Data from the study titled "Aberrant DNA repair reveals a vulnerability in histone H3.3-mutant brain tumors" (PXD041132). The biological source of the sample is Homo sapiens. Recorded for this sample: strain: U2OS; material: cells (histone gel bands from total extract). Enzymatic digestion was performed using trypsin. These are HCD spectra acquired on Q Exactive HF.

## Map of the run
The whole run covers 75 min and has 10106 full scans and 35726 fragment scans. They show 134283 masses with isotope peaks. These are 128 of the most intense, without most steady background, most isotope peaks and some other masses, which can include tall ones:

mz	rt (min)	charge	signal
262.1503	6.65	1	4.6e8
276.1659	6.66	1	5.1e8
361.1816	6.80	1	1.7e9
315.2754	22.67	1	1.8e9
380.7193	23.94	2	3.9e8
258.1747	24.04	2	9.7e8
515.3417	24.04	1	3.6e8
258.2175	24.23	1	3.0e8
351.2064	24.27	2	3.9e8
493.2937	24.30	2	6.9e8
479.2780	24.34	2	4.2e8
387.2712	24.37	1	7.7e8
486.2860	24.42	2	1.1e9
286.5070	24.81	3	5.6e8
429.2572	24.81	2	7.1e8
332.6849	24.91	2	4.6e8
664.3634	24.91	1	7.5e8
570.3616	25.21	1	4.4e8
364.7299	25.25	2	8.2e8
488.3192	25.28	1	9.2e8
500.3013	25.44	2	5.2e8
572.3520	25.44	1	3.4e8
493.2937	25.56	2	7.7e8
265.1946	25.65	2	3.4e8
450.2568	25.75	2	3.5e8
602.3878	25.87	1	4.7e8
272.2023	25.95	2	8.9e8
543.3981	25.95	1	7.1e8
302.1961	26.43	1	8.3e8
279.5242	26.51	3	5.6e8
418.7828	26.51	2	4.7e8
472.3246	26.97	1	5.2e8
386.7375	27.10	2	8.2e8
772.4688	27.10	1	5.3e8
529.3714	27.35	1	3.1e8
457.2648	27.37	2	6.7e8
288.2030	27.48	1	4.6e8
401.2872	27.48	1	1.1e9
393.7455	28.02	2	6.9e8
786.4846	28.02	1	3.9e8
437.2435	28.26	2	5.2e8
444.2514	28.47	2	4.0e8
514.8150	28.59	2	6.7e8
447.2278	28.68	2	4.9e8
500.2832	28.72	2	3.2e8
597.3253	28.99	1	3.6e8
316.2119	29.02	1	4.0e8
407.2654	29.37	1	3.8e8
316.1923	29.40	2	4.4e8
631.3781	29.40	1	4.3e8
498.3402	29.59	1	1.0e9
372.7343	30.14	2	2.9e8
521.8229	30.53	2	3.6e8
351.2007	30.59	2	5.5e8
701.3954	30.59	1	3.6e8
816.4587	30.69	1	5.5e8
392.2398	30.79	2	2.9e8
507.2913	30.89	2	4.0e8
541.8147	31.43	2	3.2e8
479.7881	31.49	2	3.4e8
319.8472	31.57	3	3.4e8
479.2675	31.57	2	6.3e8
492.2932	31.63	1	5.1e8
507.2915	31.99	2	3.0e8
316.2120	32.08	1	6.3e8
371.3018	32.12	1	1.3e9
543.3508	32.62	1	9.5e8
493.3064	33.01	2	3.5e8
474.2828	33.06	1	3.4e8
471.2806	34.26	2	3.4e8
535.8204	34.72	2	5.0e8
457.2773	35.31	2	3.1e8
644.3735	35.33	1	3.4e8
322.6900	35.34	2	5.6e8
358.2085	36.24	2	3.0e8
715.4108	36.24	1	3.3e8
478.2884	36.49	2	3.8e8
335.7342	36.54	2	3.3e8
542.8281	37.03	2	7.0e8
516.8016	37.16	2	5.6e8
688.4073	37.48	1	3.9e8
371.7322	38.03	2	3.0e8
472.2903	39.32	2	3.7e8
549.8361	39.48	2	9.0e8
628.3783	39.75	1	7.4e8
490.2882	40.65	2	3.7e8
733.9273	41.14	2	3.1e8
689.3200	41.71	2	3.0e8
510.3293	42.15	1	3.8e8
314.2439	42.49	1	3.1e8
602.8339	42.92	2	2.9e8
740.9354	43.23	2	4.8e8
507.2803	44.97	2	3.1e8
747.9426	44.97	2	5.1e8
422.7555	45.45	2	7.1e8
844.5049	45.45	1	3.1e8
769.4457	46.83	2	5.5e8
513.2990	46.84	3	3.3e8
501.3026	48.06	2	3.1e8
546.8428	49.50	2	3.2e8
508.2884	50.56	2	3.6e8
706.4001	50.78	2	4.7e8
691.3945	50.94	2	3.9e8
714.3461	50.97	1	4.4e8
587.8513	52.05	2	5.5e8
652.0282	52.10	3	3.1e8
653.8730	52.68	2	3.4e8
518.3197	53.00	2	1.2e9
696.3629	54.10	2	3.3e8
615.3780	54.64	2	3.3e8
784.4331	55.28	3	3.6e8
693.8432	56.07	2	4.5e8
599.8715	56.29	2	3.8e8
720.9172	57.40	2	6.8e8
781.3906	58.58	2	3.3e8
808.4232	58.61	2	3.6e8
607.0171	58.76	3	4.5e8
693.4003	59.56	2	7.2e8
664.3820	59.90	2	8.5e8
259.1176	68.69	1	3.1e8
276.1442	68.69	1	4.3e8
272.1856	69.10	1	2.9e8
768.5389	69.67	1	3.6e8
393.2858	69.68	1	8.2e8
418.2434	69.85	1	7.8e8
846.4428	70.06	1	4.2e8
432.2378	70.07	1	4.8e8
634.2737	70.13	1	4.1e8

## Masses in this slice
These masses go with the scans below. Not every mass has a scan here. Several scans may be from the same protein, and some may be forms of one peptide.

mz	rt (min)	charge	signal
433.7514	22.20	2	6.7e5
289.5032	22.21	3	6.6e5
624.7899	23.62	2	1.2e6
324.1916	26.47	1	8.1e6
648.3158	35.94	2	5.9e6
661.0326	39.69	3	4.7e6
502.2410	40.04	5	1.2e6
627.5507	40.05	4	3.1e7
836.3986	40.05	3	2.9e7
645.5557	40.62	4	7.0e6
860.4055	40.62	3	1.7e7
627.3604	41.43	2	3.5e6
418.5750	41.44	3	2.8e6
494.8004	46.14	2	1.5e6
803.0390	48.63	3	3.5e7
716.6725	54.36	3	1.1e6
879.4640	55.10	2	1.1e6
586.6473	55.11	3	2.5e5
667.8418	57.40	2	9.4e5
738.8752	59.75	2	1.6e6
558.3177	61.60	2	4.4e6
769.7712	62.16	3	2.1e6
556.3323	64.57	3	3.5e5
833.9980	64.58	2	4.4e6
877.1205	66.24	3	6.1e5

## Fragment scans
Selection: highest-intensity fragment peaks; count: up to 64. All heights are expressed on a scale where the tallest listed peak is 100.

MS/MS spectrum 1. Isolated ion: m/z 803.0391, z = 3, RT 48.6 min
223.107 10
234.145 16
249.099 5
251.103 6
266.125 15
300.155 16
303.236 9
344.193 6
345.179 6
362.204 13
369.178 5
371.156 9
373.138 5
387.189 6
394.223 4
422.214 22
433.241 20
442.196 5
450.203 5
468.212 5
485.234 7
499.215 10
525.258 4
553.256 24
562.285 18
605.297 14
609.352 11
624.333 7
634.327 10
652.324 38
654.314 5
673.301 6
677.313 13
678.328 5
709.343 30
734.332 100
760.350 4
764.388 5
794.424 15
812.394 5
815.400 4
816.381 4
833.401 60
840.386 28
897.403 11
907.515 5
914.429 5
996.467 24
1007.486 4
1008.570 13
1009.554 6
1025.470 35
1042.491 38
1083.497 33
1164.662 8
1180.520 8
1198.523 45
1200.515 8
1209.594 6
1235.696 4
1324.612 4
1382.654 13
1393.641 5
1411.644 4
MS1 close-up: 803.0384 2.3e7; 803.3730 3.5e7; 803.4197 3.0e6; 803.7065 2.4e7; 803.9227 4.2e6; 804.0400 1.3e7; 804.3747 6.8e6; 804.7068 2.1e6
Interpretation: HQGVMVGMGQK(+56.03)DSYVGDEAQSK
ID confidence: 0.90
Other candidates: none in contention
Assignments: 234.145 y2; 362.204 y3; 433.241 y4; 562.285 y5; 677.313 y6; 734.332 y7; 833.401 y8; 996.467 y9; 1083.497 y10; 1198.523 y11; 1382.654 y12; 266.125 b2; 422.214 b4; 553.256 b5; 652.324 b6; 709.343 b7; 840.386 b8; 897.403 b9; 1025.470 b10; 1209.594 b11; 605.297 b11++; 1324.612 b12; 1411.644 b13; 344.193 y3-H2O; 345.179 y3-NH3; 815.400 y8-H2O; 816.381 y8-NH3; 1180.520 y11-H2O; 249.099 b2-NH3; 1393.641 b13-H2O; 394.223 a4; 525.258 a5; 624.333 a6; 812.394 a8; 223.107 int(SY-CO); 251.103 int(SY); 300.155 int(K(+56.03)D); 369.178 int(K(+56.03)DS-H2O); 373.138 int(GDEA); 387.189 int(K(+56.03)DS); 485.234 int(GQK(+56.03)D)

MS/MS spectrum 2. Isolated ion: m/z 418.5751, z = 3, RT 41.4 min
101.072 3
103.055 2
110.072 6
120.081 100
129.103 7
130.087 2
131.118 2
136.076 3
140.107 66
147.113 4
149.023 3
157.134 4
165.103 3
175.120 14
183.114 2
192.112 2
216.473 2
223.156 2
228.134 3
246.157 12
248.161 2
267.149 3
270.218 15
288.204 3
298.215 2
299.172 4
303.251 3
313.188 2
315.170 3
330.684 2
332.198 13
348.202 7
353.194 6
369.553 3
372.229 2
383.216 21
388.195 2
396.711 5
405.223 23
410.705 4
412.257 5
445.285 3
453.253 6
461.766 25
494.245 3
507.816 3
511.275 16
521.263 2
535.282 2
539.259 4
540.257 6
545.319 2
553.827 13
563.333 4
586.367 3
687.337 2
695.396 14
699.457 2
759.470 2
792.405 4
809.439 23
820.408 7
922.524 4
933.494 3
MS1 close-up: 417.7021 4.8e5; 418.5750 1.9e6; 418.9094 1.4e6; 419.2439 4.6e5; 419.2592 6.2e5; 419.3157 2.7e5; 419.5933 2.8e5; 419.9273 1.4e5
Interpretation: FK(+56.03)INK(+56.03)QHAR
ID confidence: 0.90
Other candidates: none in contention
Assignments: 175.120 y1; 246.157 y2; 383.216 y3; 192.112 y3++; 511.275 y4; 695.396 y5; 348.202 y5++; 809.439 y6; 405.223 y6++; 922.524 y7; 461.766 y7++; 553.827 y8++; 369.553 y8+++; 332.198 b2; 445.285 b3; 372.229 b5++; 494.245 y4-NH3; 396.711 y6-NH3++; 453.253 y7-NH3++; 545.319 y8-NH3++; 315.170 b2-NH3; 228.134 int(IN); 270.218 int(K(+56.03)I-CO); 298.215 int(K(+56.03)I); 299.172 int(NK(+56.03)); 313.188 int(K(+56.03)Q); 412.257 int(K(+56.03)IN); 101.072 Imm-Q; 110.072 Imm-H; 120.081 Imm-F

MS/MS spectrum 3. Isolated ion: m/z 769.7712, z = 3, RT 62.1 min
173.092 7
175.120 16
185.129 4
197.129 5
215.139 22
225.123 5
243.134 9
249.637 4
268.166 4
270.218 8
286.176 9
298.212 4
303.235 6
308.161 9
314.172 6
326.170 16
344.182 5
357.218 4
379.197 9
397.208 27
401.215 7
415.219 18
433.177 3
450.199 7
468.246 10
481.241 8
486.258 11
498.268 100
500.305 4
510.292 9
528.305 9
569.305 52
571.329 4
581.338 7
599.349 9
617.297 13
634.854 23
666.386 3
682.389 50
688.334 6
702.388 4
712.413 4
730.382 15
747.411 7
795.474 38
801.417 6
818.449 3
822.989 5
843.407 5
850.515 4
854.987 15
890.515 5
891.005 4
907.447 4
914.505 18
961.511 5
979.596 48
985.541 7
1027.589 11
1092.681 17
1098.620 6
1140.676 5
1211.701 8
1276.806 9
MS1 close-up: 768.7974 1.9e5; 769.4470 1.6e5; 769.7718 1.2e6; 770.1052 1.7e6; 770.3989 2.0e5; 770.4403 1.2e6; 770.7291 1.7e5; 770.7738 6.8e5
Interpretation: EITALAPSTM(+15.99)K(+56.03)IK(+56.03)IIAPPER
ID confidence: 0.90
Other candidates: none in contention
Assignments: 175.120 y1; 401.215 y3; 498.268 y4; 249.637 y4++; 569.305 y5; 682.389 y6; 795.474 y7; 979.596 y8; 1092.681 y9; 1276.806 y10; 854.987 y14++; 890.515 y15++; 243.134 b2; 344.182 b3; 415.219 b4; 528.305 b5; 481.241 y4-NH3; 822.989 y14-CH4SO++; 225.123 b2-H2O; 326.170 b3-H2O; 397.208 b4-H2O; 510.292 b5-H2O; 215.139 a2; 500.305 a5; 173.092 int(TA); 185.129 int(AL); 268.166 int(ITA-H2O); 270.218 int(K(+56.03)I-CO); 286.176 int(ITA); 298.212 int(K(+56.03)I); 433.177 int(PSTM(+15.99)); 617.297 int(PSTM(+15.99)K(+56.03)); 730.382 int(PSTM(+15.99)K(+56.03)I)

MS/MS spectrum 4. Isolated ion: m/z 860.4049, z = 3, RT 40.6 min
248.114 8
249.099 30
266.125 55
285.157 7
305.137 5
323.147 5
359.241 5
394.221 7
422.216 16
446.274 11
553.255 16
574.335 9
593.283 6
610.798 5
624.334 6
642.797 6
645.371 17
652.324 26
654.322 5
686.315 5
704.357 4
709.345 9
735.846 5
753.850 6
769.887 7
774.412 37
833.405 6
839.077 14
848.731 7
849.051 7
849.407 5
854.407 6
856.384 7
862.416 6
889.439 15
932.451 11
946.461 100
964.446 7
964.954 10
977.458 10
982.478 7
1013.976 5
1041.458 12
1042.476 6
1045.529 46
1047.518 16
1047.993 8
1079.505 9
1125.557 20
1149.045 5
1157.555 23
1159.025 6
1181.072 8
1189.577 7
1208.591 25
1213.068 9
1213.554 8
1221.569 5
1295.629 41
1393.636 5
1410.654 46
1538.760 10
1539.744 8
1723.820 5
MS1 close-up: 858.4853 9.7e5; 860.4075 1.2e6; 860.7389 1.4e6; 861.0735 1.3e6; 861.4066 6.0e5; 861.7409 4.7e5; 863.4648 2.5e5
Relative to scan 1, the neutral mass is about 172.10 Da heavier. Shared peaks include that scan's b2, b4, b5, b6 and b7.
Interpretation: HQGVMVGM(+15.99)GQKDSYVGDEAQSK(+56.03)R
ID confidence: 0.90
Other candidates: none in contention
Assignments: 359.241 y2; 446.274 y3; 574.335 y4; 645.371 y5; 774.412 y6; 889.439 y7; 946.461 y8; 1045.529 y9; 1208.591 y10; 1295.629 y11; 1410.654 y12; 1538.760 y13; 769.887 y13++; 1723.820 y15; 862.416 y15++; 964.446 y17++; 1013.976 y18++; 1079.505 y19++; 1157.555 y21++; 1221.569 y22++; 266.125 b2; 323.147 b3; 422.216 b4; 553.255 b5; 652.324 b6; 709.345 b7; 856.384 b8; 1041.458 b10; 642.797 b12++; 686.315 b13++; 1393.636 y12-NH3; 932.451 y17-CH4SO++; 1149.045 y21-NH3++; 1189.577 y22-CH4SO++; 1213.068 y22-NH3++; 248.114 b2-H2O; 249.099 b2-NH3; 305.137 b3-H2O; 849.407 b9-CH4SO; 394.221 a4; 624.334 a6; 839.077 precursor-CH4SO+++; 854.407 precursor-H2O+++; 285.157 int(QGV); 964.954 y17++ M+1

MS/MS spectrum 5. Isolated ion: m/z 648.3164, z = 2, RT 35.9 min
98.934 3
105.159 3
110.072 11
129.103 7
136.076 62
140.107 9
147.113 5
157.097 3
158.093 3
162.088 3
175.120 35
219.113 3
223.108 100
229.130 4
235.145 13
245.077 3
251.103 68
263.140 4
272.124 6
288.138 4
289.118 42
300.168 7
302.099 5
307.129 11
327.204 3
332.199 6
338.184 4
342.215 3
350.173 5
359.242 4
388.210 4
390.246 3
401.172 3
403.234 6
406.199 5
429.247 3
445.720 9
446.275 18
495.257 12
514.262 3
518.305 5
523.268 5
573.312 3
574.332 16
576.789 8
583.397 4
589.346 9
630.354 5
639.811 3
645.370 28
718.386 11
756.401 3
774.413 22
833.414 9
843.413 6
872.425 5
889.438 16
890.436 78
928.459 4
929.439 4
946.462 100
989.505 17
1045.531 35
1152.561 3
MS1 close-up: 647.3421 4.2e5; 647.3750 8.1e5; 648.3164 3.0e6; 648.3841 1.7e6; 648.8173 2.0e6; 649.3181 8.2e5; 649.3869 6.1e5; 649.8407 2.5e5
Relative to scan 4, the neutral mass is about 1283.57 Da lighter. The peaks in common include scan 4's y2, y3, y4, y5, y6, y7, y8 and y9.
Interpretation: SYVGDEAQSK(+56.03)R
ID confidence: 0.90
Other candidates: none in contention
Assignments: 175.120 y1; 359.242 y2; 446.275 y3; 574.332 y4; 645.370 y5; 774.413 y6; 889.438 y7; 946.462 y8; 1045.531 y9; 523.268 y9++; 251.103 b2; 350.173 b3; 158.093 y1-NH3; 342.215 y2-NH3; 429.247 y3-NH3; 756.401 y6-H2O; 928.459 y8-H2O; 929.439 y8-NH3; 514.262 y9-H2O++; 223.108 a2; 129.103 int(VG-CO); 157.097 int(VG); 235.145 int(YV-CO); 245.077 int(DE); 263.140 int(YV); 272.124 int(VGD); 302.099 int(GDE); 136.076 Imm-Y

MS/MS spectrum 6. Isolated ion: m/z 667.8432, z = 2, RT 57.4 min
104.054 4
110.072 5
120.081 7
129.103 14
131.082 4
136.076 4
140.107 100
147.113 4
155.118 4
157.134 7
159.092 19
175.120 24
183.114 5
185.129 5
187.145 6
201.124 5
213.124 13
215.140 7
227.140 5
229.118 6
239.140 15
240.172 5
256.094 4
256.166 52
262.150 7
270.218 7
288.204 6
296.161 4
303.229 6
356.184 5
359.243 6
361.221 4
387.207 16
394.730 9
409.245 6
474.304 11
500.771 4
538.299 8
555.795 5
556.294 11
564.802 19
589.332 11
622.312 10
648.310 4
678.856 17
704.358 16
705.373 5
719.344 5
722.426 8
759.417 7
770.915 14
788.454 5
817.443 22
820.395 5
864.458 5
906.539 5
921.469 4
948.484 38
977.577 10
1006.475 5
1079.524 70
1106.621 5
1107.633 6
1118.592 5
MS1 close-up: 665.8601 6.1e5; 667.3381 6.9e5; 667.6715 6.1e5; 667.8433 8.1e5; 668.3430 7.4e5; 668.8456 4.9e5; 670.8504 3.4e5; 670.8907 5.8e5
Interpretation: AK(+56.03)MMLDDIVSR
ID confidence: 0.90
Other candidates: none in contention
Assignments: 175.120 y1; 262.150 y2; 361.221 y3; 474.304 y4; 589.332 y5; 704.358 y6; 817.443 y7; 948.484 y8; 1079.524 y9; 256.166 b2; 387.207 b3; 239.140 b2-NH3; 104.054 Imm-M

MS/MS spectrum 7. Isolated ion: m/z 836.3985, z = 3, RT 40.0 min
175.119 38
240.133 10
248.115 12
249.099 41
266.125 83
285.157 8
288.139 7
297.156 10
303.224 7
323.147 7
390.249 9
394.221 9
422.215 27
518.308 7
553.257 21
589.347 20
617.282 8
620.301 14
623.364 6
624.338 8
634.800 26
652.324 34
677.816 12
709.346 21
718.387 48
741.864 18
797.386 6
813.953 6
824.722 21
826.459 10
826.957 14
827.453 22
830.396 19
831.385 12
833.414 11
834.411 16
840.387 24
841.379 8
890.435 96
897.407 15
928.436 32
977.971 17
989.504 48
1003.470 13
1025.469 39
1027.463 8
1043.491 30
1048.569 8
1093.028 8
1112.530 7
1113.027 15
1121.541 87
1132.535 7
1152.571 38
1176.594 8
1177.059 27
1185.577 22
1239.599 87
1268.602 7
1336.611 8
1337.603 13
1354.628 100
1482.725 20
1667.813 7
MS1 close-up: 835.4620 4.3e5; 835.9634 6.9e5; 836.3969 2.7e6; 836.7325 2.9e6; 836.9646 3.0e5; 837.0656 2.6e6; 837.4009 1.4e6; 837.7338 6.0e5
Against scan 4, the neutral mass is about 72.02 Da lighter. The peaks in common include scan 4's b2, b3, b4, b5, b6 and b7. Moved by the same mass, divided by the ion's charge: scan 4's y17++ to 928.436, y18++ to 977.971, y19++ to 1043.491, y21++ to 1121.541, y22++ to 1185.577.
Interpretation: HQGVMVGMGQKDSYVGDEAQSKR
ID confidence: 0.99
Other candidates: none in contention
Assignments: 175.119 y1; 390.249 y3; 518.308 y4; 589.347 y5; 718.387 y6; 833.414 y7; 890.435 y8; 989.504 y9; 1152.571 y10; 1239.599 y11; 620.301 y11++; 1354.628 y12; 677.816 y12++; 1482.725 y13; 741.864 y13++; 1667.813 y15; 834.411 y15++; 928.436 y17++; 977.971 y18++; 1043.491 y19++; 1093.028 y20++; 1121.541 y21++; 1185.577 y22++; 266.125 b2; 323.147 b3; 422.215 b4; 553.257 b5; 652.324 b6; 709.346 b7; 840.387 b8; 897.407 b9; 1025.469 b10; 1268.602 b12; 634.800 b12++; 1336.611 y12-H2O; 797.386 y14-NH3++; 1112.530 y21-H2O++; 1113.027 y21-NH3++; 1177.059 y22-NH3++; 248.115 b2-H2O; 249.099 b2-NH3; 1337.603 b13-H2O; 394.221 a4; 830.396 precursor-H2O+++; 285.157 int(QGV); 288.139 int(GVM)

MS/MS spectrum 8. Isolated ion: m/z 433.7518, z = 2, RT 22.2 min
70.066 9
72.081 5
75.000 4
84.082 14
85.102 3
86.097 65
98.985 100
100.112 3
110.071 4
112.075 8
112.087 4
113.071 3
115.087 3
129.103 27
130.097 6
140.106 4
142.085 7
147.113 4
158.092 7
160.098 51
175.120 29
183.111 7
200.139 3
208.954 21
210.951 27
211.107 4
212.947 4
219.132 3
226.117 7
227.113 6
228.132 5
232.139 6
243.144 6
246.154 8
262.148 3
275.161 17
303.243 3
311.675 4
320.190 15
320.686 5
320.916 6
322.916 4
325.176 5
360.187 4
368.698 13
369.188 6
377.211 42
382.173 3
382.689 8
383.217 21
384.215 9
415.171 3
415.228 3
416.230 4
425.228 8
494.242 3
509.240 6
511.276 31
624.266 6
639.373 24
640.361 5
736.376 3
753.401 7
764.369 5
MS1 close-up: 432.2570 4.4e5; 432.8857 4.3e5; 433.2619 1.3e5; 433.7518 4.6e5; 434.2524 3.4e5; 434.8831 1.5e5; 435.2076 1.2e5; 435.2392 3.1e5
Relative to scan 2, the neutral mass is about 387.21 Da lighter. The peaks in common include that scan's y1, y2, y3 and y4.
Interpretation: INKQHAR
ID confidence: 0.99
Other candidates: none in contention
Assignments: 175.120 y1; 246.154 y2; 383.217 y3; 511.276 y4; 639.373 y5; 320.190 y5++; 753.401 y6; 377.211 y6++; 228.132 b2; 158.092 y1-NH3; 494.242 y4-NH3; 311.675 y5-NH3++; 736.376 y6-NH3; 368.698 y6-NH3++; 211.107 b2-NH3; 200.139 a2; 84.082 Imm-K-NH3; 86.097 Imm-L/I; 110.071 Imm-H; 112.087 Imm-R-NH3

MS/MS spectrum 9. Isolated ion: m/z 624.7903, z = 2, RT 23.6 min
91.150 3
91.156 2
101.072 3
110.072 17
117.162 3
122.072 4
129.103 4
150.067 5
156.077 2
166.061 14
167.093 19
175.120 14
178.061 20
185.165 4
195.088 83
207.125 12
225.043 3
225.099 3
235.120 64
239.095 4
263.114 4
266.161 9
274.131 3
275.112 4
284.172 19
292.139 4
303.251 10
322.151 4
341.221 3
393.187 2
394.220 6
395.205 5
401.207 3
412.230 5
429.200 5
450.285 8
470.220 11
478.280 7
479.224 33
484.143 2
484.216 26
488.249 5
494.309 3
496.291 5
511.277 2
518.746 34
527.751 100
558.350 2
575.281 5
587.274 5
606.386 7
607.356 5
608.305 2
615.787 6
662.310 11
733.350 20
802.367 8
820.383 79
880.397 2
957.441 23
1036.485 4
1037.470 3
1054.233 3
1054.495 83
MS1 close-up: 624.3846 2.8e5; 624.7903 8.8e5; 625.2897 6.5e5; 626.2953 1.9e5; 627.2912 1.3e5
Interpretation: GHPHSASSPSER
ID confidence: 0.99
Other candidates: none in contention
Assignments: 175.120 y1; 488.249 y4; 575.281 y5; 662.310 y6; 733.350 y7; 820.383 y8; 957.441 y9; 479.224 y9++; 1054.495 y10; 527.751 y10++; 195.088 b2; 292.139 b3; 429.200 b4; 587.274 b6; 802.367 y8-H2O; 470.220 y9-H2O++; 1036.485 y10-H2O; 1037.470 y10-NH3; 518.746 y10-H2O++; 274.131 b3-H2O; 167.093 a2; 401.207 a4; 615.787 precursor-H2O++; 207.125 int(HP-CO); 225.099 int(HS); 235.120 int(HP); 322.151 int(PHS); 393.187 int(PHSA); 110.072 Imm-H

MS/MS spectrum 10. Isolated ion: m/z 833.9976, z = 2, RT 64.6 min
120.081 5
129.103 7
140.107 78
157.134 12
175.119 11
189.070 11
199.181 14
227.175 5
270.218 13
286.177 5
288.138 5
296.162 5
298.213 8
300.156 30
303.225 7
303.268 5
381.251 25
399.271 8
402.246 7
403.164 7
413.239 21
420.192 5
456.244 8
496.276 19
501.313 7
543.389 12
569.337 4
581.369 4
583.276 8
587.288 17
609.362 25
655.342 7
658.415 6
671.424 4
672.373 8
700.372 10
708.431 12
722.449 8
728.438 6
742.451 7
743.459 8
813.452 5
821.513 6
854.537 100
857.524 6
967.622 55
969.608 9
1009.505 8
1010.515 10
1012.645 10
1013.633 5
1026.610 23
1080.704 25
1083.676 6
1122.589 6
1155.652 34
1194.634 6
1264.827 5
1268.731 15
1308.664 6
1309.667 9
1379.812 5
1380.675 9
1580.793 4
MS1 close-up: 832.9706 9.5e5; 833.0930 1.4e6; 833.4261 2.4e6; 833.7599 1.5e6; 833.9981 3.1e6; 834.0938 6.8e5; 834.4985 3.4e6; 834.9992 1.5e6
Interpretation: MGVDK(+56.03)IIPVDK(+56.03)LVK
ID confidence: 0.85
Other candidates: none in contention
Assignments: 543.389 y4; 658.415 y5; 854.537 y7; 967.622 y8; 1080.704 y9; 1264.827 y10; 189.070 b2; 288.138 b3; 403.164 b4; 587.288 b5; 700.372 b6; 813.452 b7; 129.103 y1-H2O; 672.373 a6; 413.239 int(DK(+56.03)I); 456.244 int(GVDK(+56.03)); 496.276 int(PVDK(+56.03)); 609.362 int(PVDK(+56.03)L); 708.431 int(PVDK(+56.03)LV)

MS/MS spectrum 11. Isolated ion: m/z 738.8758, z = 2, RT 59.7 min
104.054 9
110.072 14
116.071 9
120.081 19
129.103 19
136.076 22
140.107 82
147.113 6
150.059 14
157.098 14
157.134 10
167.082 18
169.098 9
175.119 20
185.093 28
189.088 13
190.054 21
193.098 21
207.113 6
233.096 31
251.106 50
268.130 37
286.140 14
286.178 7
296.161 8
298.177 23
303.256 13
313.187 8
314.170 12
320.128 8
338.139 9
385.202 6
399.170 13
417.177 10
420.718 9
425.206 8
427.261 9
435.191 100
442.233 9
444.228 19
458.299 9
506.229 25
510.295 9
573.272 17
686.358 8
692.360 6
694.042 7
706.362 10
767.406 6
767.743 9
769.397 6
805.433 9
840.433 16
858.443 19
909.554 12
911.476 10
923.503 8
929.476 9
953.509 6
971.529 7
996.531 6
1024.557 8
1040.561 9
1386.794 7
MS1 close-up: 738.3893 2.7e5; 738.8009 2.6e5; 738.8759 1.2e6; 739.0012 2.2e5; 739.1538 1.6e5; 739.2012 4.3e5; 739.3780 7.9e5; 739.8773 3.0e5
Interpretation: MQK(+56.03)EITALAPSTM
ID confidence: 0.90
Other candidates: none in contention
Assignments: 150.059 y1; 251.106 y2; 338.139 y3; 435.191 y4; 506.229 y5; 444.228 b3; 573.272 b4; 686.358 b5; 858.443 b7; 971.529 b8; 233.096 y2-H2O; 320.128 y3-H2O; 417.177 y4-H2O; 769.397 b6-H2O; 385.202 b6-H2O++; 840.433 b7-H2O; 420.718 b7-H2O++; 953.509 b8-H2O; 1024.557 b9-H2O; 268.130 int(PST-H2O); 286.140 int(PST); 286.178 int(ITA); 442.233 int(QK(+56.03)E); 104.054 Imm-M

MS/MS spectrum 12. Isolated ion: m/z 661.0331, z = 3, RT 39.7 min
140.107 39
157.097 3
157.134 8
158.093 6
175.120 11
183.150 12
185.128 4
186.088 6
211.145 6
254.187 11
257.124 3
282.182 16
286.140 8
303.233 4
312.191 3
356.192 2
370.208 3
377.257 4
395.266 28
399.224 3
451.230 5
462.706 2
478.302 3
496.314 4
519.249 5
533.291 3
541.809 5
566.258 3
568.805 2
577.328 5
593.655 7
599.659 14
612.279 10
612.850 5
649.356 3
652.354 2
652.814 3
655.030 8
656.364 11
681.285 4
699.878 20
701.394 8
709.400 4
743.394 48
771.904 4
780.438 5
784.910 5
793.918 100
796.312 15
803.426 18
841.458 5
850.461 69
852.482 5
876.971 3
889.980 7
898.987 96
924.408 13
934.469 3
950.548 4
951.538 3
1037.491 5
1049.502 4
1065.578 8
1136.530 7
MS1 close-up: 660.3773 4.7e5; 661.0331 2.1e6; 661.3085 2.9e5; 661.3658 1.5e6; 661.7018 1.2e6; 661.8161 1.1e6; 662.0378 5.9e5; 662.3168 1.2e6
Interpretation: K(+56.03)PLTSSSAAPQRPISTQR
ID confidence: 0.90
Other candidates: none in contention
Assignments: 175.120 y1; 701.394 y6; 541.809 y9++; 577.328 y10++; 612.850 y11++; 656.364 y12++; 699.878 y13++; 743.394 y14++; 793.918 y15++; 850.461 y16++; 898.987 y17++; 599.659 y17+++; 282.182 b2; 395.266 b3; 496.314 b4; 158.093 y1-NH3; 1065.578 y9-NH3; 533.291 y9-NH3++; 784.910 y15-H2O++; 841.458 y16-H2O++; 889.980 y17-H2O++; 377.257 b3-H2O; 478.302 b4-H2O; 370.208 b7-H2O++; 780.438 b15-H2O++; 157.134 a1; 254.187 a2; 655.030 precursor-H2O+++; 183.150 int(PL-CO); 211.145 int(PL); 312.191 int(PLT); 399.224 int(PLTS)

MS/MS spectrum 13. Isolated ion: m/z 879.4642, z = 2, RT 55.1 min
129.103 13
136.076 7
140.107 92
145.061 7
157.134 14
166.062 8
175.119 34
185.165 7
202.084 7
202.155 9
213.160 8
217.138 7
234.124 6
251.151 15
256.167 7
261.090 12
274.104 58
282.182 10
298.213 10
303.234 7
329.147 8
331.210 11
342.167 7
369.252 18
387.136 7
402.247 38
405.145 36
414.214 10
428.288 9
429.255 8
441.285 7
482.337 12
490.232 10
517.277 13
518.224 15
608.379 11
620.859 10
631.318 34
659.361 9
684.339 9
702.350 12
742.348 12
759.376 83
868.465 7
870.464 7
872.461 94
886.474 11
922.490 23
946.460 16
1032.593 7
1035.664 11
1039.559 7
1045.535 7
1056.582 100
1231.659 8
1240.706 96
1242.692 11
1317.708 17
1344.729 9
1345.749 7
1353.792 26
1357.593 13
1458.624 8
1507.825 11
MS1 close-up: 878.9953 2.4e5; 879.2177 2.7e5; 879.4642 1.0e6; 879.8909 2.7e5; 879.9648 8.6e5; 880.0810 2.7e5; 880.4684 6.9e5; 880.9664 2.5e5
Interpretation: SGEMIK(+56.03)K(+56.03)IQNDAGVR
ID confidence: 0.90
Other candidates: none in contention
Assignments: 175.119 y1; 331.210 y3; 402.247 y4; 517.277 y5; 631.318 y6; 759.376 y7; 872.461 y8; 1056.582 y9; 1240.706 y10; 620.859 y10++; 1353.792 y11; 145.061 b2; 274.104 b3; 405.145 b4; 702.350 b6; 886.474 b7; 742.348 y7-NH3; 1039.559 y9-NH3; 387.136 b4-H2O; 684.339 b6-H2O; 868.465 b7-H2O; 870.464 precursor-H2O++; 261.090 int(EM); 298.213 int(IK(+56.03)); 369.252 int(K(+56.03)K(+56.03)); 429.255 int(MIK(+56.03)); 482.337 int(IK(+56.03)K(+56.03))

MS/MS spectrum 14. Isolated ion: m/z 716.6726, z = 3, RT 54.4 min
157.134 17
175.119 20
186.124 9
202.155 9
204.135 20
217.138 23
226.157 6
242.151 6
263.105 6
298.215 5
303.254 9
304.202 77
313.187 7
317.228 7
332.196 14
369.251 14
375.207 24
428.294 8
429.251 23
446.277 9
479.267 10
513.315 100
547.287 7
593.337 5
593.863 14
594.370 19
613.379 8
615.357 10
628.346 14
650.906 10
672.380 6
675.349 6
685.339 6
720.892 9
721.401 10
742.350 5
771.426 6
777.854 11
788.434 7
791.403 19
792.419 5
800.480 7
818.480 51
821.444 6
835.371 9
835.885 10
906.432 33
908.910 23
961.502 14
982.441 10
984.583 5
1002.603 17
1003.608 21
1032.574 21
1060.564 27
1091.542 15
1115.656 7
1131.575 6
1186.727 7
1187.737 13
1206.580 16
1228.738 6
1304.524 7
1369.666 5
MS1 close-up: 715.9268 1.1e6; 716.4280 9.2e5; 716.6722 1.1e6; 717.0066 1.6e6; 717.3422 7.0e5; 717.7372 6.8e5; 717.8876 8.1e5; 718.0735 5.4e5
Interpretation: K(+56.03)FFDANYDGKDYDPVAAR
ID confidence: 0.90
Other candidates: none in contention
Assignments: 175.119 y1; 513.315 y5; 628.346 y6; 791.403 y7; 906.432 y8; 1091.542 y10; 1206.580 y11; 1369.666 y12; 742.350 y13++; 777.854 y14++; 835.371 y15++; 908.910 y16++; 982.441 y17++; 332.196 b2; 479.267 b3; 157.134 a1; 304.202 a2; 186.124 int(GK); 242.151 int(VAA); 263.105 int(FD)

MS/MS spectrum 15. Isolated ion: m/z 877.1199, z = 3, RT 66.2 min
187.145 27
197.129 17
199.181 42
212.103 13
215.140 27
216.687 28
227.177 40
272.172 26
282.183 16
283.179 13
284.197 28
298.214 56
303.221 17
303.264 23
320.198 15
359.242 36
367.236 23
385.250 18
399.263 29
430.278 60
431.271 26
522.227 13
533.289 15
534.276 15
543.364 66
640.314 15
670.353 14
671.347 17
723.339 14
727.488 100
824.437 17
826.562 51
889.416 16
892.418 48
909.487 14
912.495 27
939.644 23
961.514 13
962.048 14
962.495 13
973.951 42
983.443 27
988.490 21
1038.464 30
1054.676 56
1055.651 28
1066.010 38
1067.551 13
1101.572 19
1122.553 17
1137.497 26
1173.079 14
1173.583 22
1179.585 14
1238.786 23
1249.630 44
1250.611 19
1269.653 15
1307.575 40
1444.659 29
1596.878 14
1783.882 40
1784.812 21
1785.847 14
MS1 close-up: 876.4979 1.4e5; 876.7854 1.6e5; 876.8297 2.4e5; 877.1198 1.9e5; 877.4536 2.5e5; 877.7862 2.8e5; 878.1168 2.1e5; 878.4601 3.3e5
Interpretation: GILTLK(+56.03)YPIEHGIVTNWDDMEK via the M+1 peak
ID confidence: 0.40
Other candidates: none in contention
Assignments: 522.227 y4; 1137.497 y9; 1307.575 y11; 1444.659 y12; 892.418 y15++; 973.951 y16++; 1066.010 y17++; 1122.553 y18++; 1173.079 y19++; 284.197 b3; 385.250 b4; 1055.651 b9; 367.236 b4-H2O; 399.263 int(TLK(+56.03)); 1173.583 y19++ M+1

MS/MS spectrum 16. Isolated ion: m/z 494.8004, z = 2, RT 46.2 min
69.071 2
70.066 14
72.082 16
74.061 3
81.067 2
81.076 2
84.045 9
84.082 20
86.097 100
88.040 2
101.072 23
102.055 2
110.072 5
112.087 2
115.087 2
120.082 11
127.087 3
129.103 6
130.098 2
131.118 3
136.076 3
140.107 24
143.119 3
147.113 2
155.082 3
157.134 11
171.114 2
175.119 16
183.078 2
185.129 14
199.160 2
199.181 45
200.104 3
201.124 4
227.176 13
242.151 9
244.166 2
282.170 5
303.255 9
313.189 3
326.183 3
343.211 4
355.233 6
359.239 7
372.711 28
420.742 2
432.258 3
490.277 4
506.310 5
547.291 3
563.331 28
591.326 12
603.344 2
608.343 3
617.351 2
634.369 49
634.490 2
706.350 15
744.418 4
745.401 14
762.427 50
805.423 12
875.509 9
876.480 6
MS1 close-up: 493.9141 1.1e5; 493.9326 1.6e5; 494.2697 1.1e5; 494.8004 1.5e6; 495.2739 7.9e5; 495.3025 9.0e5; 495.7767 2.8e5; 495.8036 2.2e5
Interpretation: ILQAGFK(+56.03)R
ID confidence: 0.90
Other candidates: none in contention
Assignments: 175.119 y1; 359.239 y2; 506.310 y3; 563.331 y4; 282.170 y4++; 634.369 y5; 762.427 y6; 875.509 y7; 227.176 b2; 355.233 b3; 745.401 y6-NH3; 199.181 a2; 200.104 int(QA); 242.151 int(LQ); 313.189 int(LQA); 84.045 Imm-Q-NH3; 86.097 Imm-L/I; 101.072 Imm-Q; 112.087 Imm-R-NH3; 120.082 Imm-F

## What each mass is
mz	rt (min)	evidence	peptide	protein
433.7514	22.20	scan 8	INKQHAR	HAT1
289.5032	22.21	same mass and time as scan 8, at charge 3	INKQHAR	HAT1
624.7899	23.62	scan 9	GHPHSASSPSER	NCAPH
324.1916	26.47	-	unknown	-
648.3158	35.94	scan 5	SYVGDEAQSK(+56.03)R	ACTG1 (or a close relative)
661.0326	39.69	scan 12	K(+56.03)PLTSSSAAPQRPISTQR	MAPRE1
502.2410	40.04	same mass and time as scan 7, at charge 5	HQGVMVGMGQKDSYVGDEAQSKR	ACTG1 (or a close relative)
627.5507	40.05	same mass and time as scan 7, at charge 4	HQGVMVGMGQKDSYVGDEAQSKR	ACTG1 (or a close relative)
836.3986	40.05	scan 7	HQGVMVGMGQKDSYVGDEAQSKR	ACTG1 (or a close relative)
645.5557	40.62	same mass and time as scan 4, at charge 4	HQGVMVGM(+15.99)GQKDSYVGDEAQSK(+56.03)R	ACTG1 (or a close relative)
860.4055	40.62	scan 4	HQGVMVGM(+15.99)GQKDSYVGDEAQSK(+56.03)R	ACTG1 (or a close relative)
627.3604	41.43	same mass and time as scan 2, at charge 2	FK(+56.03)INK(+56.03)QHAR	HAT1
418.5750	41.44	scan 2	FK(+56.03)INK(+56.03)QHAR	HAT1
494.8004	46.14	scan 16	ILQAGFK(+56.03)R	MAPRE1
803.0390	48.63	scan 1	HQGVMVGMGQK(+56.03)DSYVGDEAQSK	ACTG1 (or a close relative)
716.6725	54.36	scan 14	K(+56.03)FFDANYDGKDYDPVAAR	MAPRE1
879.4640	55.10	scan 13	SGEMIK(+56.03)K(+56.03)IQNDAGVR	KHSRP
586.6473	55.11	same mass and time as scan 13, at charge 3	SGEMIK(+56.03)K(+56.03)IQNDAGVR	KHSRP
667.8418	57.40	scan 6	AK(+56.03)MMLDDIVSR	KHSRP
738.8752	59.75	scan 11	MQK(+56.03)EITALAPSTM	ACTG1 (or a close relative)
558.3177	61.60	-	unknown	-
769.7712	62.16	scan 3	EITALAPSTM(+15.99)K(+56.03)IK(+56.03)IIAPPER	ACTG1 (or a close relative)
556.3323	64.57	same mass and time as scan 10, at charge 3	MGVDK(+56.03)IIPVDK(+56.03)LVK	MAPRE1
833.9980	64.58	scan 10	MGVDK(+56.03)IIPVDK(+56.03)LVK	MAPRE1
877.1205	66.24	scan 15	GILTLK(+56.03)YPIEHGIVTNWDDMEK via the M+1 peak (only a guess)	ACTG1 (or a close relative), if the peptide is right

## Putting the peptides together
- Scans 1, 3, 4, 5, 7 and 11: 5 peptides of Actin, cytoplasmic 2 (ACTG1, P63261). These scans cover residues 40-62 and 313-335 of its 375 residues. Each could also come from a close relative. Scan 15 may belong here too.
- Scans 2 and 8: 2 peptides of Histone acetyltransferase type B catalytic subunit (HAT1, O14929). These scans cover residues 321-329 of its 419 residues.
- Scans 6 and 13: 2 peptides of Far upstream element-binding protein 2 (KHSRP, Q92945). These scans cover residues 204-214 and 341-355 of its 711 residues.
- Scans 10, 12, 14 and 16: 4 peptides of Microtubule-associated protein RP/EB family member 1 (MAPRE1, Q15691). These scans cover residues 77-98, 113-130 and 151-168 of its 268 residues.